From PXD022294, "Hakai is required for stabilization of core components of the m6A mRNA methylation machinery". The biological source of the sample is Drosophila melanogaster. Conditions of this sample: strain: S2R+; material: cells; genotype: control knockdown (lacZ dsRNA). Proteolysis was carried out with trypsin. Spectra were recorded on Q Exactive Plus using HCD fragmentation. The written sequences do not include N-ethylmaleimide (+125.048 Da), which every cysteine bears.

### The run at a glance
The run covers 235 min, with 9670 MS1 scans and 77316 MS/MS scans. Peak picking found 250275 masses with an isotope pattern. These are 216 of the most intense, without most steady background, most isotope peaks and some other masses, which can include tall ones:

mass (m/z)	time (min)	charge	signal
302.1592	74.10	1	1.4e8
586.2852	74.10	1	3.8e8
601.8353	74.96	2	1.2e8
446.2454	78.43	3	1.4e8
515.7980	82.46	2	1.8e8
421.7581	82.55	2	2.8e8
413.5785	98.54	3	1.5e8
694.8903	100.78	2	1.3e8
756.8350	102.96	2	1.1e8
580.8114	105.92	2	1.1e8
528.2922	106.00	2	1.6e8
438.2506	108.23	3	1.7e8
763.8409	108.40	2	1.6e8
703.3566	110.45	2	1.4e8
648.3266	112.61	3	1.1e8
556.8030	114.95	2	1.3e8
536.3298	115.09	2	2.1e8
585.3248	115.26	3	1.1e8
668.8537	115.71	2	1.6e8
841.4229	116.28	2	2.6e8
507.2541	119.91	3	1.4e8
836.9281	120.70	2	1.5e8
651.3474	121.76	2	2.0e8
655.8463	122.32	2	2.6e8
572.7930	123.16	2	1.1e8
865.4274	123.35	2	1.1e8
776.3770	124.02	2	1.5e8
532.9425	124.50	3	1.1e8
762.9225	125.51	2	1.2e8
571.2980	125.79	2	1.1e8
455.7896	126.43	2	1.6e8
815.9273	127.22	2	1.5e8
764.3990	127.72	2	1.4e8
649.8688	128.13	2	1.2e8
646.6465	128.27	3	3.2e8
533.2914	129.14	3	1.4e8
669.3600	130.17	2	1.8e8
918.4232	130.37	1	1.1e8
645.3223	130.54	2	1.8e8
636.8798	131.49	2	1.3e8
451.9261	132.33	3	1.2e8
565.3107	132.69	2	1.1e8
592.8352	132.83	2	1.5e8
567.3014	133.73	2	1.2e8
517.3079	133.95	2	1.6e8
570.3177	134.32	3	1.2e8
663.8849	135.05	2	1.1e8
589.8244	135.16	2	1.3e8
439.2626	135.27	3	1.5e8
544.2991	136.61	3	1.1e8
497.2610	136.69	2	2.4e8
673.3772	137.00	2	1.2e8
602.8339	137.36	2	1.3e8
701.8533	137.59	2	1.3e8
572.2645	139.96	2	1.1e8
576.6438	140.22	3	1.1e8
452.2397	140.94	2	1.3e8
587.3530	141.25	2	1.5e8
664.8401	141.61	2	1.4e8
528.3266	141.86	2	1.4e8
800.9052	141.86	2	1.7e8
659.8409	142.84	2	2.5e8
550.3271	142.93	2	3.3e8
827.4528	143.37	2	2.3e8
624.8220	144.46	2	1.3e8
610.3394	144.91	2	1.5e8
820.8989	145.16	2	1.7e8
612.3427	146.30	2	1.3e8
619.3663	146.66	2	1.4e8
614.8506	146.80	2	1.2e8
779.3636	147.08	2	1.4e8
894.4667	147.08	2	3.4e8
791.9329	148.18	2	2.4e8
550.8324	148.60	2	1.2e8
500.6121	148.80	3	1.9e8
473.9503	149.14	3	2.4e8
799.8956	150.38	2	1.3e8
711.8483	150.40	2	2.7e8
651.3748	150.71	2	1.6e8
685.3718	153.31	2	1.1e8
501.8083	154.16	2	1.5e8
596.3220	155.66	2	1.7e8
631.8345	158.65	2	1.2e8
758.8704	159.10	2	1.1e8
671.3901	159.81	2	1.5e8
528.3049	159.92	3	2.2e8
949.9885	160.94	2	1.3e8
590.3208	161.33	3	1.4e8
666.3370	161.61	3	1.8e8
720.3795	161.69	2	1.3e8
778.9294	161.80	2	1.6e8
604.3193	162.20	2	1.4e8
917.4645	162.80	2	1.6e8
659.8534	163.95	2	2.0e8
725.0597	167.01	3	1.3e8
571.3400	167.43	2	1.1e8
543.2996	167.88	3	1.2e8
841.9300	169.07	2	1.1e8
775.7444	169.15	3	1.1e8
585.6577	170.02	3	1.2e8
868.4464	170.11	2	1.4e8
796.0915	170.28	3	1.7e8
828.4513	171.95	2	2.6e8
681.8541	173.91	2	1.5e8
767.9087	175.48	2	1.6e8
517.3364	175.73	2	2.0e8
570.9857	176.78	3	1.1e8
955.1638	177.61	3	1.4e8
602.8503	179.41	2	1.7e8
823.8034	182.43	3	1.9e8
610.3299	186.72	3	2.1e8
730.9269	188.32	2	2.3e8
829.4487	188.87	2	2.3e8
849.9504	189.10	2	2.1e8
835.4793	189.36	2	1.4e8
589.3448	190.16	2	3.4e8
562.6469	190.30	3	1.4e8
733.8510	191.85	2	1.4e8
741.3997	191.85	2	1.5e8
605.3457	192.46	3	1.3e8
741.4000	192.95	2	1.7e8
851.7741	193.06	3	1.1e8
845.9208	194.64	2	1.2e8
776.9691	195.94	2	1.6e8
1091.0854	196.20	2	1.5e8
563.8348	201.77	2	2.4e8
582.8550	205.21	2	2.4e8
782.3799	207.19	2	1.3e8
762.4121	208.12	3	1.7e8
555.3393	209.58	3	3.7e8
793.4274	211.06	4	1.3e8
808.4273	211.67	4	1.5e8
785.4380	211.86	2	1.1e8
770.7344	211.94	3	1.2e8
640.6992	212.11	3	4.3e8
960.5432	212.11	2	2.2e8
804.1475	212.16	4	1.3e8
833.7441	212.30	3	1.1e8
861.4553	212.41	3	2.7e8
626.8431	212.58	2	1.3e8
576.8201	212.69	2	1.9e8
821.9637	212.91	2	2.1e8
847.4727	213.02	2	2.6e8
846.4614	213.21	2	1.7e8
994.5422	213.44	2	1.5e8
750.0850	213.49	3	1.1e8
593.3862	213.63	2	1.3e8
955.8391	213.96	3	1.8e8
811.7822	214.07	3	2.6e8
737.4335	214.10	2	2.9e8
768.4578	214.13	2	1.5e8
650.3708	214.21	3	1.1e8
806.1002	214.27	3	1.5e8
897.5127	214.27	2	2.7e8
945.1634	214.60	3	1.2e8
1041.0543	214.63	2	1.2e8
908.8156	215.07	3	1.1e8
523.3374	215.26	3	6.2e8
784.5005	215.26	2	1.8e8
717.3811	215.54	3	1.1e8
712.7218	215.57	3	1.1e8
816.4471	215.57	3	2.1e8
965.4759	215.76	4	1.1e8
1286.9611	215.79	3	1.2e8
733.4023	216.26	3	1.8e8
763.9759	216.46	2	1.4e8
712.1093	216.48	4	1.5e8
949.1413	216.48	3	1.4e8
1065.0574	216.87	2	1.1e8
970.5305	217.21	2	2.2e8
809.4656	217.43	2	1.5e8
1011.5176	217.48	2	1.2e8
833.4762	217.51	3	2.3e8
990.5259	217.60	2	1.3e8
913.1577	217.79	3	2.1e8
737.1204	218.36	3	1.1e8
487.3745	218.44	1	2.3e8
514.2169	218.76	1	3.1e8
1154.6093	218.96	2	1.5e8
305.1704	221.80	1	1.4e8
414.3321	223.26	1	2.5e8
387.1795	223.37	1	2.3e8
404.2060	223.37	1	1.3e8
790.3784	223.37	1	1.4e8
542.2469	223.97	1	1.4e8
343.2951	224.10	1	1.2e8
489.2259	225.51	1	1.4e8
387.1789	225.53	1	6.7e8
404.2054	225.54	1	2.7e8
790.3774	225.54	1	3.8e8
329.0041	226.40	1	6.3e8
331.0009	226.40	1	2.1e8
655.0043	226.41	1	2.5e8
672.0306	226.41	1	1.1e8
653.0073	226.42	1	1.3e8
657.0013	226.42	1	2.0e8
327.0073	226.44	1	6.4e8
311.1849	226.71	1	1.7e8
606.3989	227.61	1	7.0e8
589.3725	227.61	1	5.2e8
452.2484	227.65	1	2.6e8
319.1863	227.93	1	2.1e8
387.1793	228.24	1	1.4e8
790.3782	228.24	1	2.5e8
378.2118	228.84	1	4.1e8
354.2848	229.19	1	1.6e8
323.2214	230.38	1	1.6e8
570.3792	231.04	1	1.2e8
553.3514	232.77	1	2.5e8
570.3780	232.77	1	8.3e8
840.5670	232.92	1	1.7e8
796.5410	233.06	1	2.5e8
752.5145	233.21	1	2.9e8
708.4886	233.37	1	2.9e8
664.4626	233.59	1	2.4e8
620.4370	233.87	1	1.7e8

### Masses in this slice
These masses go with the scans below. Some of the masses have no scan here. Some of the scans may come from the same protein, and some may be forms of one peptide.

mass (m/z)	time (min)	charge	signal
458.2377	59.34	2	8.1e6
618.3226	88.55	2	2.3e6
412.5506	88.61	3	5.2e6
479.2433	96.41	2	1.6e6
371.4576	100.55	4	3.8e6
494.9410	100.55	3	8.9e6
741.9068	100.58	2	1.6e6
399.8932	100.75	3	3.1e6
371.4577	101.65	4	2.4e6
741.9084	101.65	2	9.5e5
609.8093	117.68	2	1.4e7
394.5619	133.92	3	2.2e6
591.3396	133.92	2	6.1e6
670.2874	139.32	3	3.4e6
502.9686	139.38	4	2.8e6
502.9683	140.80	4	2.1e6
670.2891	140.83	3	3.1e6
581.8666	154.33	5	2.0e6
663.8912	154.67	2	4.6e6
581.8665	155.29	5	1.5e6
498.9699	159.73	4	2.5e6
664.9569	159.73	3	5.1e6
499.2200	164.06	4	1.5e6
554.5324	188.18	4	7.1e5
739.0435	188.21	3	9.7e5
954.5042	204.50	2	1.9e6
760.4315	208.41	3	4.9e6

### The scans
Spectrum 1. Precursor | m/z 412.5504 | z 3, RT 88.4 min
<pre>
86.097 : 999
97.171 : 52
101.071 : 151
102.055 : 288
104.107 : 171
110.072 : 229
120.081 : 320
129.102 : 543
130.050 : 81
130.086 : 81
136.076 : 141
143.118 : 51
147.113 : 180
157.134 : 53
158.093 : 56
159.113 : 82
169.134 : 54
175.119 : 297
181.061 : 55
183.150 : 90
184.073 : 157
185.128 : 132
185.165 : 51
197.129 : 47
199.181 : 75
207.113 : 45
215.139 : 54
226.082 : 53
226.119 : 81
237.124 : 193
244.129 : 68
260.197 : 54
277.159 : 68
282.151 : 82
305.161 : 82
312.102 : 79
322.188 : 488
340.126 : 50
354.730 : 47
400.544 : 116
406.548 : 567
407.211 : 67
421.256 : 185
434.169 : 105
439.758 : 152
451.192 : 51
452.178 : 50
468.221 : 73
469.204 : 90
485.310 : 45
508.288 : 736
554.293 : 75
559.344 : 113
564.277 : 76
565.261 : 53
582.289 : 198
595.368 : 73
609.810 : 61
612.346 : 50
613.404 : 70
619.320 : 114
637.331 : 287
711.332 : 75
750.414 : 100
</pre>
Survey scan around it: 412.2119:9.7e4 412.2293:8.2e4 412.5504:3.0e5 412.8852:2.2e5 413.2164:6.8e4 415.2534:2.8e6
Peak labels: 175.119 [y1+ +R] | 322.188 [y2+ +F] | 421.256 [y3+ +V] | 508.288 [y4+ +S] | 637.331 [y5+ +E] | 750.414 [y6+ +L] | 439.758 [y7++ +K] | 554.293 [y9++ +ND] | 158.093 [y1-NH3+] | 305.161 [y2-NH3+] | 619.320 [y5-H2O+] | 226.082 [b2-NH3+] | 340.126 [b3-H2O+] | 468.221 [b4-H2O+] | 469.204 [b4-NH3+] | 582.289 [b5-NH3+] | 711.332 [b6-NH3+] | 101.071 [a1+] | 406.548 [parent-H2O+++] | 244.129 [DK internal] | 86.097 [immonium L/I] | 102.055 [immonium E] | 120.081 [immonium F]
Candidate peptides:
1) QNDKLESVFR (high, 99%)

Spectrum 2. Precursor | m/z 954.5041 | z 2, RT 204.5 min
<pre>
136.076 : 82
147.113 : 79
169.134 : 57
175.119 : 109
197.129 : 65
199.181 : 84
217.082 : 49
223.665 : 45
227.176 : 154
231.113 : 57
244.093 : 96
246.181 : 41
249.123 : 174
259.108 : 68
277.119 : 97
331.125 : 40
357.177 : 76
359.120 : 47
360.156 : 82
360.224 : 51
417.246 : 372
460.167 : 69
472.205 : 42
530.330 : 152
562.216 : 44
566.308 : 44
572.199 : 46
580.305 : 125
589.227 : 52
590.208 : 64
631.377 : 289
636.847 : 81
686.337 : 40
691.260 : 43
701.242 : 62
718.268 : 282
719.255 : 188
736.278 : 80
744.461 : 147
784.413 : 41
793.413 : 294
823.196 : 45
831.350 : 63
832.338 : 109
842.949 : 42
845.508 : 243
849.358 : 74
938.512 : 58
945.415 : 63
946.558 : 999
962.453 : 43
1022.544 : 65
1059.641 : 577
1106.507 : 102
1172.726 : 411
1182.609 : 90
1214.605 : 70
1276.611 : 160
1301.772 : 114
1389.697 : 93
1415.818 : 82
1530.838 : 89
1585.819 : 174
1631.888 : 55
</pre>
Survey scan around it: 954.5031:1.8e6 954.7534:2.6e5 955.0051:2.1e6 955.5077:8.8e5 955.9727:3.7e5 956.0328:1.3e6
Peak labels: 147.113 [y1+ +K] | 246.181 [y2+ +V] | 360.224 [y3+ +N] | 417.246 [y4+ +G] | 530.330 [y5+ +I] | 631.377 [y6+ +T] | 744.461 [y7+ +L] | 845.508 [y8+ +T] | 946.558 [y9+ +T] | 1059.641 [y10+ +I] | 1172.726 [y11+ +L] | 1301.772 [y12+ +E] | 1415.818 [y13+ +N] | 1530.838 [y14+ +D] | 1631.888 [y15+ +T] | 277.119 [b2+ +EF] | 736.278 [b6+] | 849.358 [b7+ +L] | 962.453 [b8+ +I] | 259.108 [b2-H2O+] | 360.156 [b3-H2O+] | 589.227 [b5-H2O+] | 590.208 [b5-NH3+] | 718.268 [b6-H2O+] | 719.255 [b6-NH3+] | 831.350 [b7-H2O+] | 832.338 [b7-NH3+] | 945.415 [b8-NH3+] | 249.123 [a2+] | 199.181 [LI-CO internal] | 217.082 [TD internal] | 227.176 [LI internal] | 244.093 [NE internal] | 331.125 [TDN internal] | 357.177 [NEL internal] | 359.120 [DNE internal] | 460.167 [TDNE internal] | 472.205 [DNEL internal]
Candidate peptides:
1) EFTDNELITTLTIGNVK (high, 99%)

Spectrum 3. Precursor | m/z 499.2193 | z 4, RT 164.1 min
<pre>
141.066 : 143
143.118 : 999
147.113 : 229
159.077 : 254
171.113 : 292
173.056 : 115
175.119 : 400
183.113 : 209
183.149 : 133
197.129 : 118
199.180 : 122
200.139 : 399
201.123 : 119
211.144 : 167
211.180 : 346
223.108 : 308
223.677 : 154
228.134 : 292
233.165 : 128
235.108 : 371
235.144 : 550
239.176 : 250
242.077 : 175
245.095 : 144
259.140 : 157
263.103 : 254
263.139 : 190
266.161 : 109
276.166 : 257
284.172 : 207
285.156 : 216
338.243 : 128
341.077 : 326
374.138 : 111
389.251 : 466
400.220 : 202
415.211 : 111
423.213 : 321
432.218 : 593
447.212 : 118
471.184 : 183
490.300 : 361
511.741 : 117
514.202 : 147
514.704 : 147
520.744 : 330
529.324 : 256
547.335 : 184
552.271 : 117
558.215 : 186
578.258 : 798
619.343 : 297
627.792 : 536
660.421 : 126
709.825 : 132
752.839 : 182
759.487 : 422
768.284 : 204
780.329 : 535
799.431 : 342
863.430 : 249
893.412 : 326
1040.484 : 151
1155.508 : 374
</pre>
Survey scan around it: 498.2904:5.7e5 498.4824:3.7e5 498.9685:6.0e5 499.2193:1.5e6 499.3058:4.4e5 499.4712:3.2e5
Peak labels: 147.113 [y1+ +K] | 284.172 [y2+ +H] | 415.211 [y3+ +M] | 552.271 [y4+ +H] | 780.329 [y5+ +C] | 893.412 [y6+ +L] | 447.212 [y6++] | 1040.484 [y7+ +F] | 520.744 [y7++] | 1155.508 [y8+ +D] | 578.258 [y8++] | 627.792 [y9++ +V] | 752.839 [y11++ +SY] | 159.077 [b2+ +GT] | 266.161 [y2-H2O+] | 141.066 [b2-H2O+] | 471.184 [b6-H2O+] | 558.215 [b7-H2O+]
Candidate peptides:
1) GTDGSASYVDFLCHMHK as its M+1 isotope (high, 99%)

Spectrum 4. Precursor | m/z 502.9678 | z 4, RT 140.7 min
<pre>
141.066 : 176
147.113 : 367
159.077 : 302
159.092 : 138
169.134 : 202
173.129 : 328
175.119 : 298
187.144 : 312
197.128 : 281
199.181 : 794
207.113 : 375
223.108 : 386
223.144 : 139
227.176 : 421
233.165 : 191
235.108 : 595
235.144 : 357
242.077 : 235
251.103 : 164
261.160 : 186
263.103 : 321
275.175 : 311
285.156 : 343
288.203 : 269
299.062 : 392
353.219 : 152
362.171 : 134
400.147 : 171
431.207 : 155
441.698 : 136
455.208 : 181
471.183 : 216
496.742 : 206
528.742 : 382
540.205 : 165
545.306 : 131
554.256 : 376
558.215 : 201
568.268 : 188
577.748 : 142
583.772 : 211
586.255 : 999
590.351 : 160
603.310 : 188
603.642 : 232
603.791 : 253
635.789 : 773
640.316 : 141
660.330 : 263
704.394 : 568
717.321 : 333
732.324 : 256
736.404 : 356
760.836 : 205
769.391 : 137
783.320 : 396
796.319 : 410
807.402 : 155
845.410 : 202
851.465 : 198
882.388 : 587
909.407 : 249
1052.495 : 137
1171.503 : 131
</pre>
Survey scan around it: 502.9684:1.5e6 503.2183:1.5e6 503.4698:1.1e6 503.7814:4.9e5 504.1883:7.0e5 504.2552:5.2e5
Peak labels: 147.113 [y1+ +K] | 431.207 [y3+ +M[Oxidation]H] | 568.268 [y4+ +H] | 796.319 [y5+ +C] | 909.407 [y6+ +L] | 455.208 [y6++] | 528.742 [y7++ +F] | 1171.503 [y8+ +D] | 586.255 [y8++] | 635.789 [y9++ +V] | 717.321 [y10++ +Y] | 760.836 [y11++ +S] | 159.077 [b2+ +GT] | 732.324 [y5-CH4SO+] | 845.410 [y6-CH4SO+] | 496.742 [y7-CH4SO++] | 554.256 [y8-CH4SO++] | 603.791 [y9-CH4SO++] | 141.066 [b2-H2O+] | 400.147 [b5-H2O+] | 471.183 [b6-H2O+] | 558.215 [b7-H2O+] | 362.171 [VDF internal]
Candidate peptides:
1) GTDGSASYVDFLCHM[Oxidation]HK (high, 99%)

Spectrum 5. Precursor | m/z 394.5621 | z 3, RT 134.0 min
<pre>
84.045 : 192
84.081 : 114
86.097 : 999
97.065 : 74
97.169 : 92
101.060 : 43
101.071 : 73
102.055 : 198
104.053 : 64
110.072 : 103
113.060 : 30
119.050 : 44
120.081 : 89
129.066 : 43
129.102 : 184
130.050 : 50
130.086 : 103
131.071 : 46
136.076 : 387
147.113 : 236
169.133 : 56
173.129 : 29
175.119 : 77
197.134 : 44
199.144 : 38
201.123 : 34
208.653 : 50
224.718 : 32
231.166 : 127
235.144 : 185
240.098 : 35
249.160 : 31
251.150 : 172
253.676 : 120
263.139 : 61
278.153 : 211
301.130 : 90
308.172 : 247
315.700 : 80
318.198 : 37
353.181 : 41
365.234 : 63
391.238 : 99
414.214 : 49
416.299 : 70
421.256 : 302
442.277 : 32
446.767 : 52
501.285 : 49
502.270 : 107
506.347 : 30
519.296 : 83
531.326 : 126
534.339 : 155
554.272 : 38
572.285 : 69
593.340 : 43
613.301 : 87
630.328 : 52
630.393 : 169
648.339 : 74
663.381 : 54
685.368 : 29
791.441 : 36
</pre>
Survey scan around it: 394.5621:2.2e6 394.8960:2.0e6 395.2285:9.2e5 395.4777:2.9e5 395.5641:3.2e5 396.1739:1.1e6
Peak labels: 147.113 [y1+ +K] | 278.153 [y2+ +M] | 391.238 [y3+ +I] | 519.296 [y4+ +Q] | 648.339 [y5+ +E] | 251.150 [b2+ +IH] | 308.172 [b3+ +G] | 421.256 [b4+ +I] | 534.339 [b5+ +L] | 663.381 [b6+ +E] | 791.441 [b7+ +Q] | 129.102 [y1-H2O+] | 130.086 [y1-NH3+] | 501.285 [y4-H2O+] | 502.270 [y4-NH3+] | 630.328 [y5-H2O+] | 506.347 [a5+] | 84.045 [immonium E-H2O] | 84.081 [immonium K-NH3] | 86.097 [immonium L/I] | 101.071 [immonium Q] | 102.055 [immonium E] | 104.053 [immonium M] | 110.072 [immonium H]
Candidate peptides:
1) IHGILEQIMK (high, 99%)
Likely co-fragmented peptide: YHISALYVVDLKR, 4+, precursor 394.98. Ions: 175.119 [y1+] | 301.130 [b2+] | 414.214 [b3+] | 416.299 [y3+] | 531.326 [y4+] | 572.285 [b5+] | 630.393 [y5+] | 685.368 [b6+]

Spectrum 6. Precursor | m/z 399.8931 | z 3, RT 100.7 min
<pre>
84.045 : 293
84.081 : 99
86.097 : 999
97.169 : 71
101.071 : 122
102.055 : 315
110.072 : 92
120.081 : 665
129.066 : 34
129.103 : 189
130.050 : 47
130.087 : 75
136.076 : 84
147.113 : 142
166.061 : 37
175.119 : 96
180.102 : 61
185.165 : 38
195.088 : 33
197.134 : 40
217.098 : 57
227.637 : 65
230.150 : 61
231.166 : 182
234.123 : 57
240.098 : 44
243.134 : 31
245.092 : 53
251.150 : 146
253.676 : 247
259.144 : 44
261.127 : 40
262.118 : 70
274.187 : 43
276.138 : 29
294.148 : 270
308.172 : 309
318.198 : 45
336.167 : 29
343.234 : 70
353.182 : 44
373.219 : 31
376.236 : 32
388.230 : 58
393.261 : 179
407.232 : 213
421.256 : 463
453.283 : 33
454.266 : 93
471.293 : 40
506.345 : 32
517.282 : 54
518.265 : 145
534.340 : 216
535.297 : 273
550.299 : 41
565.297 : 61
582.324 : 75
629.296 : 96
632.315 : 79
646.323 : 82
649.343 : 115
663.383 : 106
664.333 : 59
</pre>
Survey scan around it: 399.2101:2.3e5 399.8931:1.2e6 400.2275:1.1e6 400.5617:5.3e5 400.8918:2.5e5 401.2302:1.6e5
Relative to scan 5, the neutral mass is about 15.99 Da heavier. Shared peaks include scan 5's b2+, b3+, b4+, b5+, b6+ and y1+. Moved by the same mass: that scan's y2+ to 294.148, y3+ to 407.232, y5+ to 664.333.
Peak labels: 147.113 [y1+ +K] | 294.148 [y2+ +M[Oxidation]] | 407.232 [y3+ +I] | 664.333 [y5+ +EQ] | 251.150 [b2+ +IH] | 308.172 [b3+ +G] | 421.256 [b4+ +I] | 534.340 [b5+ +L] | 663.383 [b6+ +E] | 129.103 [y1-H2O+] | 130.087 [y1-NH3+] | 230.150 [y2-CH4SO+] | 276.138 [y2-H2O+] | 343.234 [y3-CH4SO+] | 471.293 [y4-CH4SO+] | 518.265 [y4-NH3+] | 646.323 [y5-H2O+] | 517.282 [b9-H2O++] | 393.261 [a4+] | 506.345 [a5+] | 195.088 [HG internal] | 243.134 [LE internal] | 261.127 [IM[Oxidation] internal] | 84.045 [immonium E-H2O] | 84.081 [immonium K-NH3] | 86.097 [immonium L/I] | 101.071 [immonium Q] | 102.055 [immonium E] | 110.072 [immonium H]
Candidate peptides:
1) IHGILEQIM[Oxidation]K (high, 99%)

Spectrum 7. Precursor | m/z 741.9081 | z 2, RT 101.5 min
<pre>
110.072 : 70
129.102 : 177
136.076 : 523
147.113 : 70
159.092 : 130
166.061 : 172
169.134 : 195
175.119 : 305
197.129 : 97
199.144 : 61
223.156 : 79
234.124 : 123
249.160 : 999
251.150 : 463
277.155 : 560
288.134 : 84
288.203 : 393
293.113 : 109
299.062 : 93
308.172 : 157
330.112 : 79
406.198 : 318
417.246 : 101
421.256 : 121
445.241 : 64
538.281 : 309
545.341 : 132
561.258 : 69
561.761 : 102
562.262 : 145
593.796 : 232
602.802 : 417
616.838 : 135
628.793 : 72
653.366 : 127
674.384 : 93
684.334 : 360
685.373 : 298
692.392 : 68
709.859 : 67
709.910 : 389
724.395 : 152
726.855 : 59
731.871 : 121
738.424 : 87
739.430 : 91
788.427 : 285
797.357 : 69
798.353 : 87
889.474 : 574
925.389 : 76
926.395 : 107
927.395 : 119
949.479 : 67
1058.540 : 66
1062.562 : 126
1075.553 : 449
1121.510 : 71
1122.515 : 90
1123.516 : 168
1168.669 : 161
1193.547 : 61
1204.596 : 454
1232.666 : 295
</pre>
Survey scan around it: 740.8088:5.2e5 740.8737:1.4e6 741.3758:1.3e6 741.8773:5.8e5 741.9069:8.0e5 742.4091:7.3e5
Against scan 6, the neutral mass is about 285.14 Da heavier. Recurring here: scan 6's b2+, b3+ and b4+. Shifted by that mass: that scan's y5+ to 949.479 (y7+ here).
Peak labels: 175.119 [y1+ +R] | 949.479 [y7+] | 1062.562 [y8+ +L] | 1232.666 [y10+ +GI] | 616.838 [y10++] | 685.373 [y11++ +H] | 251.150 [b2+ +IH] | 308.172 [b3+ +G] | 421.256 [b4+ +I] | 562.262 [y4-NH3+] | 1168.669 [y10-CH4SO+] | 653.366 [y11-CH4SO++] | 223.156 [a2+] | 709.910 [parent-CH4SO++] | 110.072 [immonium H]
Candidate peptides:
1) IHGILEQIM[Oxidation]KER (high, 99%)
Likely co-fragmented peptide: LYEWTNEKELR, 2+, precursor 740.87. Ions: 277.155 [b2+] | 288.203 [y2+] | 406.198 [b3+] | 417.246 [y3+] | 545.341 [y4+] | 674.384 [y5+] | 788.427 [y6+] | 889.474 [y7+] | 1075.553 [y8+] | 1193.547 [b9+] | 1204.596 [y9+]

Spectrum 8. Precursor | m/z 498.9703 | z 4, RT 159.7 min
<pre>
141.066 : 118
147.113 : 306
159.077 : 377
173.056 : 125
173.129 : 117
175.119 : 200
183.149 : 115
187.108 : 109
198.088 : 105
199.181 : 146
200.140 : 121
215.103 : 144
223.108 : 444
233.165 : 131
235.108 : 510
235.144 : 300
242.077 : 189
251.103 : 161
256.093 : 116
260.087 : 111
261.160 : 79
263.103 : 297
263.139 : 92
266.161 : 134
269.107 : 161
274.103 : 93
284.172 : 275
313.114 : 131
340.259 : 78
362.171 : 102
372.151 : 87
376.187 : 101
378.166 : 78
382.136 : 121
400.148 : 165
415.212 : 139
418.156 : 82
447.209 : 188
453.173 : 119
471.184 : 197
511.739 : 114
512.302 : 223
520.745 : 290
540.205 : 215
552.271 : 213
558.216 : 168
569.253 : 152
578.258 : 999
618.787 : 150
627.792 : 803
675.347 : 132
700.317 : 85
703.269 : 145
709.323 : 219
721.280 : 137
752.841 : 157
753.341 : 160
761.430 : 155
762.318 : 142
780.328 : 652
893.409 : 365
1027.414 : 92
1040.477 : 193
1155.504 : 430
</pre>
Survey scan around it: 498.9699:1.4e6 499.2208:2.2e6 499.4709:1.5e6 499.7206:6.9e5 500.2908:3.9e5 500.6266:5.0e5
Compared with scan 4, this peptide measures about 15.99 Da lighter. Recurring here: that scan's b2+ and y1+. Shifted by that mass, divided by the ion's charge: scan 4's y3+ to 415.212, y4+ to 552.271, y5+ to 780.328, y6+ to 893.409, y6++ to 447.209.
Peak labels: 147.113 [y1+ +K] | 284.172 [y2+ +H] | 415.212 [y3+ +M] | 552.271 [y4+ +H] | 780.328 [y5+ +C] | 893.409 [y6+ +L] | 447.209 [y6++] | 1040.477 [y7+ +F] | 520.745 [y7++] | 1155.504 [y8+ +D] | 578.258 [y8++] | 627.792 [y9++ +V] | 709.323 [y10++ +Y] | 752.841 [y11++ +S] | 159.077 [b2+ +GT] | 274.103 [b3+ +D] | 418.156 [b5+ +GS] | 266.161 [y2-H2O+] | 569.253 [y8-H2O++] | 618.787 [y9-H2O++] | 700.317 [y10-H2O++] | 141.066 [b2-H2O+] | 256.093 [b3-H2O+] | 313.114 [b4-H2O+] | 400.148 [b5-H2O+] | 471.184 [b6-H2O+] | 558.216 [b7-H2O+] | 721.280 [b8-H2O+] | 173.056 [DG internal] | 187.108 [VD-CO internal] | 215.103 [VD internal] | 223.108 [SY-CO internal] | 233.165 [FL-CO internal] | 235.108 [DF-CO internal] | 235.144 [YV-CO internal] | 242.077 [DGS-H2O internal] | 251.103 [SY internal] | 260.087 [DGS internal] | 261.160 [FL internal] | 263.103 [DF internal] | 263.139 [YV internal] | 269.107 [HM internal] | 362.171 [VDF internal] | 376.187 [DFL internal] | 378.166 [YVD internal] | 753.341 [y11++ isotope]
Candidate peptides:
1) GTDGSASYVDFLCHMHK (high, 99%)

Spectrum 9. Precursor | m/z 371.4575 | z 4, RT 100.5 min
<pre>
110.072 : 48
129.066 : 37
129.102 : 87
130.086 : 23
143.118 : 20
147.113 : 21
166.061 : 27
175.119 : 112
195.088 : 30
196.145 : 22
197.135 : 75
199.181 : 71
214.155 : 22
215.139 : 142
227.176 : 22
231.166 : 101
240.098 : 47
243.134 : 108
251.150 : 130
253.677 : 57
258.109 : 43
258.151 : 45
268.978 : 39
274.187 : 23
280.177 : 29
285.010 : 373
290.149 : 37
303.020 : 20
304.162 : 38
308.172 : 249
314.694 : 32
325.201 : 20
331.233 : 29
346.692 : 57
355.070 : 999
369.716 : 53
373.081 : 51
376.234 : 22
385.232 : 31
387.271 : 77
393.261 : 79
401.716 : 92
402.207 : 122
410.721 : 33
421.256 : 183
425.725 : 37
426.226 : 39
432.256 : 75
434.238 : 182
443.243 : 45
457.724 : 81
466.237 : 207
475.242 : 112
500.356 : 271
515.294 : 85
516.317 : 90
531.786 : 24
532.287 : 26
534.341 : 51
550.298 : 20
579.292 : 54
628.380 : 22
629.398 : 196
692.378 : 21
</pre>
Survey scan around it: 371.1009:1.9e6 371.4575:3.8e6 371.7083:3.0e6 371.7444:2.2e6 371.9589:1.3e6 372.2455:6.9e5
Same neutral mass as scan 7, in a different charge state. The peaks in common include scan 7's b2+, b3+, b4+ and y1+.
Peak labels: 175.119 [y1+ +R] | 304.162 [y2+ +E] | 432.256 [y3+ +K] | 579.292 [y4+ +M[Oxidation]] | 290.149 [y4++] | 692.378 [y5+ +I] | 346.692 [y5++] | 410.721 [y6++ +Q] | 475.242 [y7++ +E] | 531.786 [y8++ +L] | 251.150 [b2+ +IH] | 308.172 [b3+ +G] | 421.256 [b4+ +I] | 534.341 [b5+ +L] | 515.294 [y4-CH4SO+] | 258.151 [y4-CH4SO++] | 628.380 [y5-CH4SO+] | 314.694 [y5-CH4SO++] | 401.716 [y6-H2O++] | 402.207 [y6-NH3++] | 443.243 [y7-CH4SO++] | 466.237 [y7-H2O++] | 280.177 [a3+] | 393.261 [a4+] | 110.072 [immonium H] | 532.287 [y8++ isotope]
Candidate peptides:
1) IHGILEQIM[Oxidation]KER (high, 99%)

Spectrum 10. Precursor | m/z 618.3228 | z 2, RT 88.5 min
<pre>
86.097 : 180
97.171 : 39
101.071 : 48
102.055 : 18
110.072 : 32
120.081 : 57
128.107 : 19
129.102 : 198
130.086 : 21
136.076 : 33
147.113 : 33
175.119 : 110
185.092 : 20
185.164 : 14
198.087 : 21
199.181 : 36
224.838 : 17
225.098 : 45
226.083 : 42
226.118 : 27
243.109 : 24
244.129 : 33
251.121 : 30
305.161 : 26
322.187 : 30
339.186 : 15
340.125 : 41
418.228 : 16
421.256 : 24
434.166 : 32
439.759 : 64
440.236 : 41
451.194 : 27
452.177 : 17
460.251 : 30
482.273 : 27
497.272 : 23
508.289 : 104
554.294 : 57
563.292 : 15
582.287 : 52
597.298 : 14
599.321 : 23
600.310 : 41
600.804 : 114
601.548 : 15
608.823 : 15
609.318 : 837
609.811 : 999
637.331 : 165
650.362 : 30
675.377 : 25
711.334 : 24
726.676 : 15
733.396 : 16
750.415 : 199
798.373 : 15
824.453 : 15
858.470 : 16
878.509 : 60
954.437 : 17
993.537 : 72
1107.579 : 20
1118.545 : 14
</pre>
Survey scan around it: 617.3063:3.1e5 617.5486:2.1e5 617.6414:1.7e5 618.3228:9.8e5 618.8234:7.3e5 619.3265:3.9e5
The same neutral mass as scan 1, at another charge and at about the same time. Recurring here: that scan's y1+, y2+, y3+, y4+, y5+, y6+, y7++ and y9++.
Peak labels: 175.119 [y1+ +R] | 322.187 [y2+ +F] | 421.256 [y3+ +V] | 508.289 [y4+ +S] | 637.331 [y5+ +E] | 750.415 [y6+ +L] | 878.509 [y7+ +K] | 439.759 [y7++] | 993.537 [y8+ +D] | 497.272 [y8++] | 1107.579 [y9+ +N] | 554.294 [y9++] | 243.109 [b2+ +QN] | 599.321 [b5+ +DKL] | 305.161 [y2-NH3+] | 225.098 [b2-H2O+] | 226.083 [b2-NH3+] | 340.125 [b3-H2O+] | 582.287 [b5-NH3+] | 711.334 [b6-NH3+] | 101.071 [a1+] | 609.318 [parent-H2O++] | 609.811 [parent-NH3++] | 244.129 [DK internal] | 86.097 [immonium L/I] | 102.055 [immonium E] | 120.081 [immonium F]
Candidate peptides:
1) QNDKLESVFR (high, 99%)

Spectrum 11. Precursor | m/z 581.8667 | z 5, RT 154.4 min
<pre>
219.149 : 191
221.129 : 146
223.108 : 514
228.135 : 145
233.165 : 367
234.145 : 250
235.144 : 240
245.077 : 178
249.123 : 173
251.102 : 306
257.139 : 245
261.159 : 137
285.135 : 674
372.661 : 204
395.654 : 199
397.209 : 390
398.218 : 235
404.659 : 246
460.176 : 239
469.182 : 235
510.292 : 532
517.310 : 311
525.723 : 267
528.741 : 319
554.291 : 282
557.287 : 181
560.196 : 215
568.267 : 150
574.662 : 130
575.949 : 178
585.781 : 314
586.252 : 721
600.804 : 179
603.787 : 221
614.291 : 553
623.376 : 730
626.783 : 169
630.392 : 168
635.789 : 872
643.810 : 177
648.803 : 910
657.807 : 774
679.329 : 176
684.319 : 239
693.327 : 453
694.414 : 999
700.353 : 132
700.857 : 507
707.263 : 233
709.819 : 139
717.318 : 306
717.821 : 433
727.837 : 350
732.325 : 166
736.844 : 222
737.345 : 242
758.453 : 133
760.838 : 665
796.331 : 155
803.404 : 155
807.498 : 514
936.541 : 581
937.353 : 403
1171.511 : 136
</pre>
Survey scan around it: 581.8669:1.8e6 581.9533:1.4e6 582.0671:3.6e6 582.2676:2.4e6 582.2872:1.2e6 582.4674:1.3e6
Relative to scan 4, this peptide measures about 896.46 Da heavier. The peaks in common include scan 4's y4+, y5+, y7++, y8+, y8++, y9++, y10++ and y11++.
Peak labels: 568.267 [y4+] | 796.331 [y5+ +C] | 528.741 [y7++ +FL] | 1171.511 [y8+ +D] | 586.252 [y8++] | 635.789 [y9++ +V] | 717.318 [y10++ +Y] | 760.838 [y11++ +S] | 285.135 [b2+ +HF] | 398.218 [b3+ +L] | 585.781 [b10++] | 614.291 [b11++ +G] | 657.807 [b12++ +S] | 693.327 [b13++ +A] | 736.844 [b14++ +S] | 732.325 [y5-CH4SO+] | 603.787 [y9-CH4SO++] | 626.783 [y9-H2O++] | 648.803 [b12-H2O++] | 684.319 [b13-H2O++] | 727.837 [b14-H2O++] | 257.139 [a2+] | 223.108 [SY-CO internal] | 233.165 [FL-CO internal] | 245.077 [ED internal] | 251.102 [SY internal] | 261.159 [FL internal] | 717.821 [y10++ isotope] | 737.345 [b14++ isotope]
Candidate peptides:
1) HFLVEDRGTDGSASYVDFLCHM[Oxidation]HK (high, 99%)

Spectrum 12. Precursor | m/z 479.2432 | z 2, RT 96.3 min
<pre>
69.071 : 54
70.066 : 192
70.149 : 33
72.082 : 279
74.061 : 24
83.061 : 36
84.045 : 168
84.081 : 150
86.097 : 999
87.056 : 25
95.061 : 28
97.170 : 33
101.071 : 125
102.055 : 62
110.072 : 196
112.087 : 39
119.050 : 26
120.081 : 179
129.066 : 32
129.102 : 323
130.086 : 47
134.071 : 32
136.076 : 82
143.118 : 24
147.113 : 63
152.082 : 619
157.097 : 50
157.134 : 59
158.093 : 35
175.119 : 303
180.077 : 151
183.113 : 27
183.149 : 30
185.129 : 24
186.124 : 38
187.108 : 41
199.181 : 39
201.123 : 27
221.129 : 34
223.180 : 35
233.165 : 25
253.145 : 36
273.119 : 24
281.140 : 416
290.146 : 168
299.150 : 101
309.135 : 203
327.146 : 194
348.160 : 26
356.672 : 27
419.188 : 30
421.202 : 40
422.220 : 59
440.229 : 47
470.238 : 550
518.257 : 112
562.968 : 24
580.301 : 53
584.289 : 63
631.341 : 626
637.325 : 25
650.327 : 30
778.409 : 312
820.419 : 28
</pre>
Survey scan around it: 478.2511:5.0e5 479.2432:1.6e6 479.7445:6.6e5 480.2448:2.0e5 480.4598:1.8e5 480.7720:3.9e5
Peak labels: 175.119 [y1+ +R] | 290.146 [y2+ +D] | 419.188 [y3+ +E] | 518.257 [y4+ +V] | 631.341 [y5+ +L] | 778.409 [y6+ +F] | 180.077 [b1+ +[Acetyl]-H] | 327.146 [b2+ +F] | 440.229 [b3+ +L] | 158.093 [y1-NH3+] | 273.119 [y2-NH3+] | 309.135 [b2-H2O+] | 422.220 [b3-H2O+] | 650.327 [b5-H2O+] | 152.082 [a1+] | 299.150 [a2+] | 470.238 [parent-H2O++] | 72.082 [immonium V] | 84.045 [immonium E-H2O] | 86.097 [immonium L/I] | 102.055 [immonium E] | 110.072 [immonium H] | 112.087 [immonium R-NH3] | 120.081 [immonium F]
Candidate peptides:
1) [Acetyl]-HFLVEDR (fairly high, 85%)

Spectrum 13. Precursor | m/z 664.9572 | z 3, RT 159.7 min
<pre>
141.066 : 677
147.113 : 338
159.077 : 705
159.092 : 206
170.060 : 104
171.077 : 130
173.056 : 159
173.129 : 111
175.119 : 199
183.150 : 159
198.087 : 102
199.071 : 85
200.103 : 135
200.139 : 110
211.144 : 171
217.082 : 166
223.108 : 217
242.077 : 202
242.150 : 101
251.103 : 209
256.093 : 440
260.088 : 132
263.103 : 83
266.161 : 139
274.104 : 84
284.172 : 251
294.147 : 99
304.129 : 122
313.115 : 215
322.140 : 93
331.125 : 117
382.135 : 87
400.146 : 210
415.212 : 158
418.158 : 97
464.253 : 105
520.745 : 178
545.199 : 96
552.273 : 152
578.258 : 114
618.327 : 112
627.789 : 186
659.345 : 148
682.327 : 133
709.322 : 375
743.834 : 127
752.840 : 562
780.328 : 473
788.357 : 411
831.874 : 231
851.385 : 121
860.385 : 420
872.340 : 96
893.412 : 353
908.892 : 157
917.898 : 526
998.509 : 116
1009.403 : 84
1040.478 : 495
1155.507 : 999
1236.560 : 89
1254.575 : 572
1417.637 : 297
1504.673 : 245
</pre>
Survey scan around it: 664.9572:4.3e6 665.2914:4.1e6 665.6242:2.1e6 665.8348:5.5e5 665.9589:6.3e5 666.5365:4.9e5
Same neutral mass as scan 8, in a different charge state and at about the same time. Shared peaks include scan 8's y6+, y7+, y7++, y8+, y8++, y9++, y10++ and y11++.
Peak labels: 147.113 [y1+ +K] | 284.172 [y2+ +H] | 415.212 [y3+ +M] | 552.273 [y4+ +H] | 780.328 [y5+ +C] | 893.412 [y6+ +L] | 1040.478 [y7+ +F] | 520.745 [y7++] | 1155.507 [y8+ +D] | 578.258 [y8++] | 1254.575 [y9+ +V] | 627.789 [y9++] | 1417.637 [y10+ +Y] | 709.322 [y10++] | 1504.673 [y11+ +S] | 752.840 [y11++] | 788.357 [y12++ +A] | 831.874 [y13++ +S] | 860.385 [y14++ +G] | 917.898 [y15++ +D] | 159.077 [b2+ +GT] | 274.104 [b3+ +D] | 331.125 [b4+ +G] | 418.158 [b5+ +S] | 266.161 [y2-H2O+] | 1236.560 [y9-H2O+] | 743.834 [y11-H2O++] | 851.385 [y14-H2O++] | 908.892 [y15-H2O++] | 141.066 [b2-H2O+] | 256.093 [b3-H2O+] | 313.115 [b4-H2O+] | 400.146 [b5-H2O+] | 173.056 [DG internal] | 199.071 [TD-H2O internal] | 217.082 [TD internal] | 223.108 [SY-CO internal] | 242.077 [DGS-H2O internal] | 251.103 [SY internal] | 260.088 [DGS internal] | 263.103 [DF internal] | 304.129 [ASY-H2O internal] | 322.140 [ASY internal]
Candidate peptides:
1) GTDGSASYVDFLCHMHK (high, 99%)

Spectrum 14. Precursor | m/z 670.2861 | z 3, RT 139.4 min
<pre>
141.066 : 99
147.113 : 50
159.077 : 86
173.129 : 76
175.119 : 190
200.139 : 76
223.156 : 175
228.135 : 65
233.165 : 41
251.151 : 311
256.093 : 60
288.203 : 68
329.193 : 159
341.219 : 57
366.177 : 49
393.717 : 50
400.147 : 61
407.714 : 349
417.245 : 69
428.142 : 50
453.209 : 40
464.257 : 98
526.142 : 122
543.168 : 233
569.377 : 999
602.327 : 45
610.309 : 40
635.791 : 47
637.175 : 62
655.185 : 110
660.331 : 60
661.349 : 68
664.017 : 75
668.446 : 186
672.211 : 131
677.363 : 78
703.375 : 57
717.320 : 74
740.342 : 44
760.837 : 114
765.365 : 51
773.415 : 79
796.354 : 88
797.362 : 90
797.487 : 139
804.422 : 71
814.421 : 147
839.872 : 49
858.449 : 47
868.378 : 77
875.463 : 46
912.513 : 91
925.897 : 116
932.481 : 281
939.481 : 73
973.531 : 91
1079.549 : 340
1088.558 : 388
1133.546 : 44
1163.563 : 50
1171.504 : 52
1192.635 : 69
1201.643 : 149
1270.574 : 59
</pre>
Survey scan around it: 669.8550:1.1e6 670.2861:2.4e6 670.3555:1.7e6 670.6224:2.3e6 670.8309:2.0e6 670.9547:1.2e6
The same neutral mass as scan 4, at another charge. Recurring here: scan 4's b2+, y1+, y8+, y9++, y10++ and y11++.
Peak labels: 147.113 [y1+ +K] | 1171.504 [y8+] | 1270.574 [y9+ +V] | 635.791 [y9++] | 717.320 [y10++ +Y] | 760.837 [y11++ +S] | 796.354 [y12++ +A] | 839.872 [y13++ +S] | 868.378 [y14++ +G] | 925.897 [y15++ +D] | 159.077 [b2+ +GT] | 141.066 [b2-H2O+] | 256.093 [b3-H2O+] | 400.147 [b5-H2O+]
Candidate peptides:
1) GTDGSASYVDFLCHM[Oxidation]HK (fairly high, 90%)

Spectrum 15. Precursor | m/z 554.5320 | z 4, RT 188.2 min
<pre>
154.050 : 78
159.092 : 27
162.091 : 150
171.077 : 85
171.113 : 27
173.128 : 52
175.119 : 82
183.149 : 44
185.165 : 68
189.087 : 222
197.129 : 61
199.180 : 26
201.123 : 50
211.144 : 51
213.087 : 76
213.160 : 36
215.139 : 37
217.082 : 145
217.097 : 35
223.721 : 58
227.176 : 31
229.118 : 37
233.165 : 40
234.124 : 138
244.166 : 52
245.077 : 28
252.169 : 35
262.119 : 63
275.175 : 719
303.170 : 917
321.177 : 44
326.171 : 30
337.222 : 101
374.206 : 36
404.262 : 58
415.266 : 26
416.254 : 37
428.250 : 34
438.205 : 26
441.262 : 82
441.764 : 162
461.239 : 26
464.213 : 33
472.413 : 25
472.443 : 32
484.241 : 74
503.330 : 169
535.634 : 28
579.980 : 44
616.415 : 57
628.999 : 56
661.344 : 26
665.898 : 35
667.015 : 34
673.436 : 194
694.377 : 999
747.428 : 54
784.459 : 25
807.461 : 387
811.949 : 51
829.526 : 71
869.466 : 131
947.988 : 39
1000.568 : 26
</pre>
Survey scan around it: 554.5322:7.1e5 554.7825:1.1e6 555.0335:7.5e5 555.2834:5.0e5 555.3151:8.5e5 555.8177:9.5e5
Peak labels: 404.262 [y3+ +TRK] | 503.330 [y4+ +V] | 252.169 [y4++] | 616.415 [y5+ +L] | 673.436 [y6+ +G] | 337.222 [y6++] | 829.526 [y8+ +GV] | 415.266 [y8++] | 665.898 [y12++] | 747.428 [y13++ +Y] | 811.949 [y14++ +E] | 869.466 [y15++ +D] | 579.980 [y15+++] | 628.999 [y16+++ +F] | 667.015 [y17+++ +N] | 217.082 [b2+ +SE] | 189.087 [a2+] | 428.250 [KELG internal]
Candidate peptides:
1) SENFDEYMKELGVGLVTRK (high, 99%)

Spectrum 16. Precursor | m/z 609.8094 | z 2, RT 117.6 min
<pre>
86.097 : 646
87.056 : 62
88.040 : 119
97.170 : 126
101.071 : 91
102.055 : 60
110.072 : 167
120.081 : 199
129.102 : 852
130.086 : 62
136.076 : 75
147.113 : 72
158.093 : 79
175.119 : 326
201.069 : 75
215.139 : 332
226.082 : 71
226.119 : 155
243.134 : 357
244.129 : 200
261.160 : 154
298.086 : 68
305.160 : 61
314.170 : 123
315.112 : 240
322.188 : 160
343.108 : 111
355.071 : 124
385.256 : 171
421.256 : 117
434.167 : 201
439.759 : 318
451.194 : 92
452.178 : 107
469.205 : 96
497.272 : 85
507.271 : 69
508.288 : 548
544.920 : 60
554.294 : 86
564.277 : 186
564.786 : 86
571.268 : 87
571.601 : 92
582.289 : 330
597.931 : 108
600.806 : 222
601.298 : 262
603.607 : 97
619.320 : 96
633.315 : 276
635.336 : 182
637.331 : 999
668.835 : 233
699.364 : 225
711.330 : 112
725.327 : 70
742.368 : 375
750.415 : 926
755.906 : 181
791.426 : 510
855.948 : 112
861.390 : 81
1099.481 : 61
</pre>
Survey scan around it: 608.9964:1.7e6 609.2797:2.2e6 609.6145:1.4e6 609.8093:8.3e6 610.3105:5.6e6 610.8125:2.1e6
Against scan 1, the neutral mass is about 17.03 Da lighter. Recurring here: scan 1's y1+, y2+, y3+, y4+, y5+, y6+, y7++ and y9++.
Peak labels: 175.119 [y1+ +R] | 322.188 [y2+ +F] | 421.256 [y3+ +V] | 508.288 [y4+ +S] | 637.331 [y5+ +E] | 750.415 [y6+ +L] | 439.759 [y7++ +K] | 497.272 [y8++ +D] | 554.294 [y9++ +N] | 226.082 [b2+ +[Gln->pyro-Glu]-QN] | 469.205 [b4+ +DK] | 582.289 [b5+ +L] | 711.330 [b6+ +E] | 158.093 [y1-NH3+] | 305.160 [y2-NH3+] | 619.320 [y5-H2O+] | 451.194 [b4-H2O+] | 452.178 [b4-NH3+] | 564.277 [b5-H2O+] | 600.806 [parent-H2O++] | 601.298 [parent-NH3++] | 215.139 [LE-CO internal] | 243.134 [LE internal] | 244.129 [DK internal] | 86.097 [immonium L/I] | 87.056 [immonium N] | 88.040 [immonium D] | 101.071 [immonium Q] | 102.055 [immonium E] | 120.081 [immonium F]
Candidate peptides:
1) [Gln->pyro-Glu]-QNDKLESVFR (high, 99%)

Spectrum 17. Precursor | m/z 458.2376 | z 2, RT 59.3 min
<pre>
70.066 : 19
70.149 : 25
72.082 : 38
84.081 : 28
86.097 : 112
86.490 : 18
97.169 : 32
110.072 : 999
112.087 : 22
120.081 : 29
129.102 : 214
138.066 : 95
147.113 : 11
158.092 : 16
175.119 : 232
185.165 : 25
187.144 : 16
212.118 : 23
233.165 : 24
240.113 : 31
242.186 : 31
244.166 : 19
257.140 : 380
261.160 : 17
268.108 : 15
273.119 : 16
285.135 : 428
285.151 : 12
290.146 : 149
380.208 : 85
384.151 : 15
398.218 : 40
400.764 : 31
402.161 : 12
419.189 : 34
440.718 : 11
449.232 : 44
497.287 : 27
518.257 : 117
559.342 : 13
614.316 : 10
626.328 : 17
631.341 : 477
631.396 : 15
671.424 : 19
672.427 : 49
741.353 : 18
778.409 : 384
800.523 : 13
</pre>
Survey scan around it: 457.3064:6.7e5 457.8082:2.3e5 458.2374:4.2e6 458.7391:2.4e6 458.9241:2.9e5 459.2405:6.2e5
Against scan 12, the neutral mass is about 42.01 Da lighter. The peaks in common include that scan's y1+, y2+, y3+, y4+, y5+ and y6+. Moved by the same mass: scan 12's b2+ to 285.135, b3+ to 398.218.
Peak labels: 175.119 [y1+ +R] | 290.146 [y2+ +D] | 419.189 [y3+ +E] | 518.257 [y4+ +V] | 631.341 [y5+ +L] | 778.409 [y6+ +F] | 285.135 [b2+ +HF] | 398.218 [b3+ +L] | 497.287 [b4+ +V] | 626.328 [b5+ +E] | 741.353 [b6+ +D] | 158.092 [y1-NH3+] | 273.119 [y2-NH3+] | 402.161 [y3-NH3+] | 614.316 [y5-NH3+] | 380.208 [b3-H2O+] | 257.140 [a2+] | 449.232 [parent-H2O++] | 233.165 [FL-CO internal] | 261.160 [FL internal] | 72.082 [immonium V] | 86.097 [immonium L/I] | 110.072 [immonium H] | 112.087 [immonium R-NH3] | 120.081 [immonium F]
Candidate peptides:
1) HFLVEDR (high, 99%)

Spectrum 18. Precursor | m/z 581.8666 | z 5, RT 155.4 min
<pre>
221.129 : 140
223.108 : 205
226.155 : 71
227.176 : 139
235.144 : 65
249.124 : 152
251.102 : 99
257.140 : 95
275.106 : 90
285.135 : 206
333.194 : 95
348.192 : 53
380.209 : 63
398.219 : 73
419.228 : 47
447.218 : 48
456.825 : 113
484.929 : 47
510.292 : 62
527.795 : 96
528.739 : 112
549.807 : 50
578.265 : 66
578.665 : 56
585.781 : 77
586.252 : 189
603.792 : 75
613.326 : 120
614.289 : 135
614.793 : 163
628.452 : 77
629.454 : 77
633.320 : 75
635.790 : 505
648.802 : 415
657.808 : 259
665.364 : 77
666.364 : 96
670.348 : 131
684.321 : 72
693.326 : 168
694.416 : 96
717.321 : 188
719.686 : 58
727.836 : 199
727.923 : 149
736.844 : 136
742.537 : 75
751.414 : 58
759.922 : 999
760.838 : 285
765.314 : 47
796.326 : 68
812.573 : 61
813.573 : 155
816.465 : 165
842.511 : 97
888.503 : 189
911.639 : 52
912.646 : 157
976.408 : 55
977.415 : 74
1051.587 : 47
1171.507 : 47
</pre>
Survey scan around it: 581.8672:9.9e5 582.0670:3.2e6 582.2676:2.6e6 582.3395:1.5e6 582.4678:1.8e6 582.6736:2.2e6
The same precursor as scan 11. The peaks in common include that scan's b14++, y5+, y7++, y8+, y8++, y9++, y10++ and y11++.
Peak labels: 796.326 [y5+] | 528.739 [y7++ +FL] | 1171.507 [y8+ +D] | 586.252 [y8++] | 635.790 [y9++ +V] | 717.321 [y10++ +Y] | 760.838 [y11++ +S] | 285.135 [b2+ +HF] | 398.219 [b3+ +L] | 585.781 [b10++] | 614.289 [b11++ +G] | 657.808 [b12++ +S] | 693.326 [b13++ +A] | 736.844 [b14++ +S] | 603.792 [y9-CH4SO++] | 380.209 [b3-H2O+] | 648.802 [b12-H2O++] | 684.321 [b13-H2O++] | 727.836 [b14-H2O++] | 257.140 [a2+] | 578.265 [parent-H2O^5] | 223.108 [SY-CO internal] | 251.102 [SY internal] | 614.793 [b11++ isotope]
Candidate peptides:
1) HFLVEDRGTDGSASYVDFLCHM[Oxidation]HK (high, 99%)

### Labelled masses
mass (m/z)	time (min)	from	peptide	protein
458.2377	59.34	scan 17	HFLVEDR	Sec24CD
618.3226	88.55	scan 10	QNDKLESVFR	Sec24CD
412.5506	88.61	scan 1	QNDKLESVFR	Sec24CD
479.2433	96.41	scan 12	[Acetyl]-HFLVEDR	Sec24CD
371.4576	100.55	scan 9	IHGILEQIM[Oxidation]KER	Sec24CD
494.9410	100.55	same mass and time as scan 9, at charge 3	IHGILEQIM[Oxidation]KER	Sec24CD
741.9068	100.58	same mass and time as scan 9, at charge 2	IHGILEQIM[Oxidation]KER	Sec24CD
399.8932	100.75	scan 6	IHGILEQIM[Oxidation]K	Sec24CD
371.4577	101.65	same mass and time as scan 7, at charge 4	IHGILEQIM[Oxidation]KER	Sec24CD
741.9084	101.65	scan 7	IHGILEQIM[Oxidation]KER	Sec24CD
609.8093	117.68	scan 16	[Gln->pyro-Glu]-QNDKLESVFR	Sec24CD
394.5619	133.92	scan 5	IHGILEQIMK	Sec24CD
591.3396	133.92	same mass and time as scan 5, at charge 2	IHGILEQIMK	Sec24CD
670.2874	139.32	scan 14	GTDGSASYVDFLCHM[Oxidation]HK	Sec24CD
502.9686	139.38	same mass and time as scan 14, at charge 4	GTDGSASYVDFLCHM[Oxidation]HK	Sec24CD
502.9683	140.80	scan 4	GTDGSASYVDFLCHM[Oxidation]HK	Sec24CD
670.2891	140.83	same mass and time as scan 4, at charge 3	GTDGSASYVDFLCHM[Oxidation]HK	Sec24CD
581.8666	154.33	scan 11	HFLVEDRGTDGSASYVDFLCHM[Oxidation]HK	Sec24CD
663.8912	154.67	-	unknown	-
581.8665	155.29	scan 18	HFLVEDRGTDGSASYVDFLCHM[Oxidation]HK	Sec24CD
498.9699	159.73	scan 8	GTDGSASYVDFLCHMHK	Sec24CD
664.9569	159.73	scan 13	GTDGSASYVDFLCHMHK	Sec24CD
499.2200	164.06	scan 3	GTDGSASYVDFLCHMHK as its M+1 isotope	Sec24CD
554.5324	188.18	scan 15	SENFDEYMKELGVGLVTRK	fabp
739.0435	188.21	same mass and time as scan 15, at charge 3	SENFDEYMKELGVGLVTRK	fabp
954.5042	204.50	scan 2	EFTDNELITTLTIGNVK	fabp
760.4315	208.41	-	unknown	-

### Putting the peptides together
- Scans 1, 3, 4, 5, 6, 7, 8, 9, 10, 11, 12, 13, 14, 16, 17 and 18: 6 peptides of Secretory 24CD, isoform C (Sec24CD, M9PC99). These scans cover residues 1131-1142 and 1153-1186 of its 1231 residues.
- Scans 2 and 15: 2 peptides of Fatty acid-binding protein, muscle (fabp, Q9VGM2). These scans cover residues 13-31 and 106-122 of its 130 residues.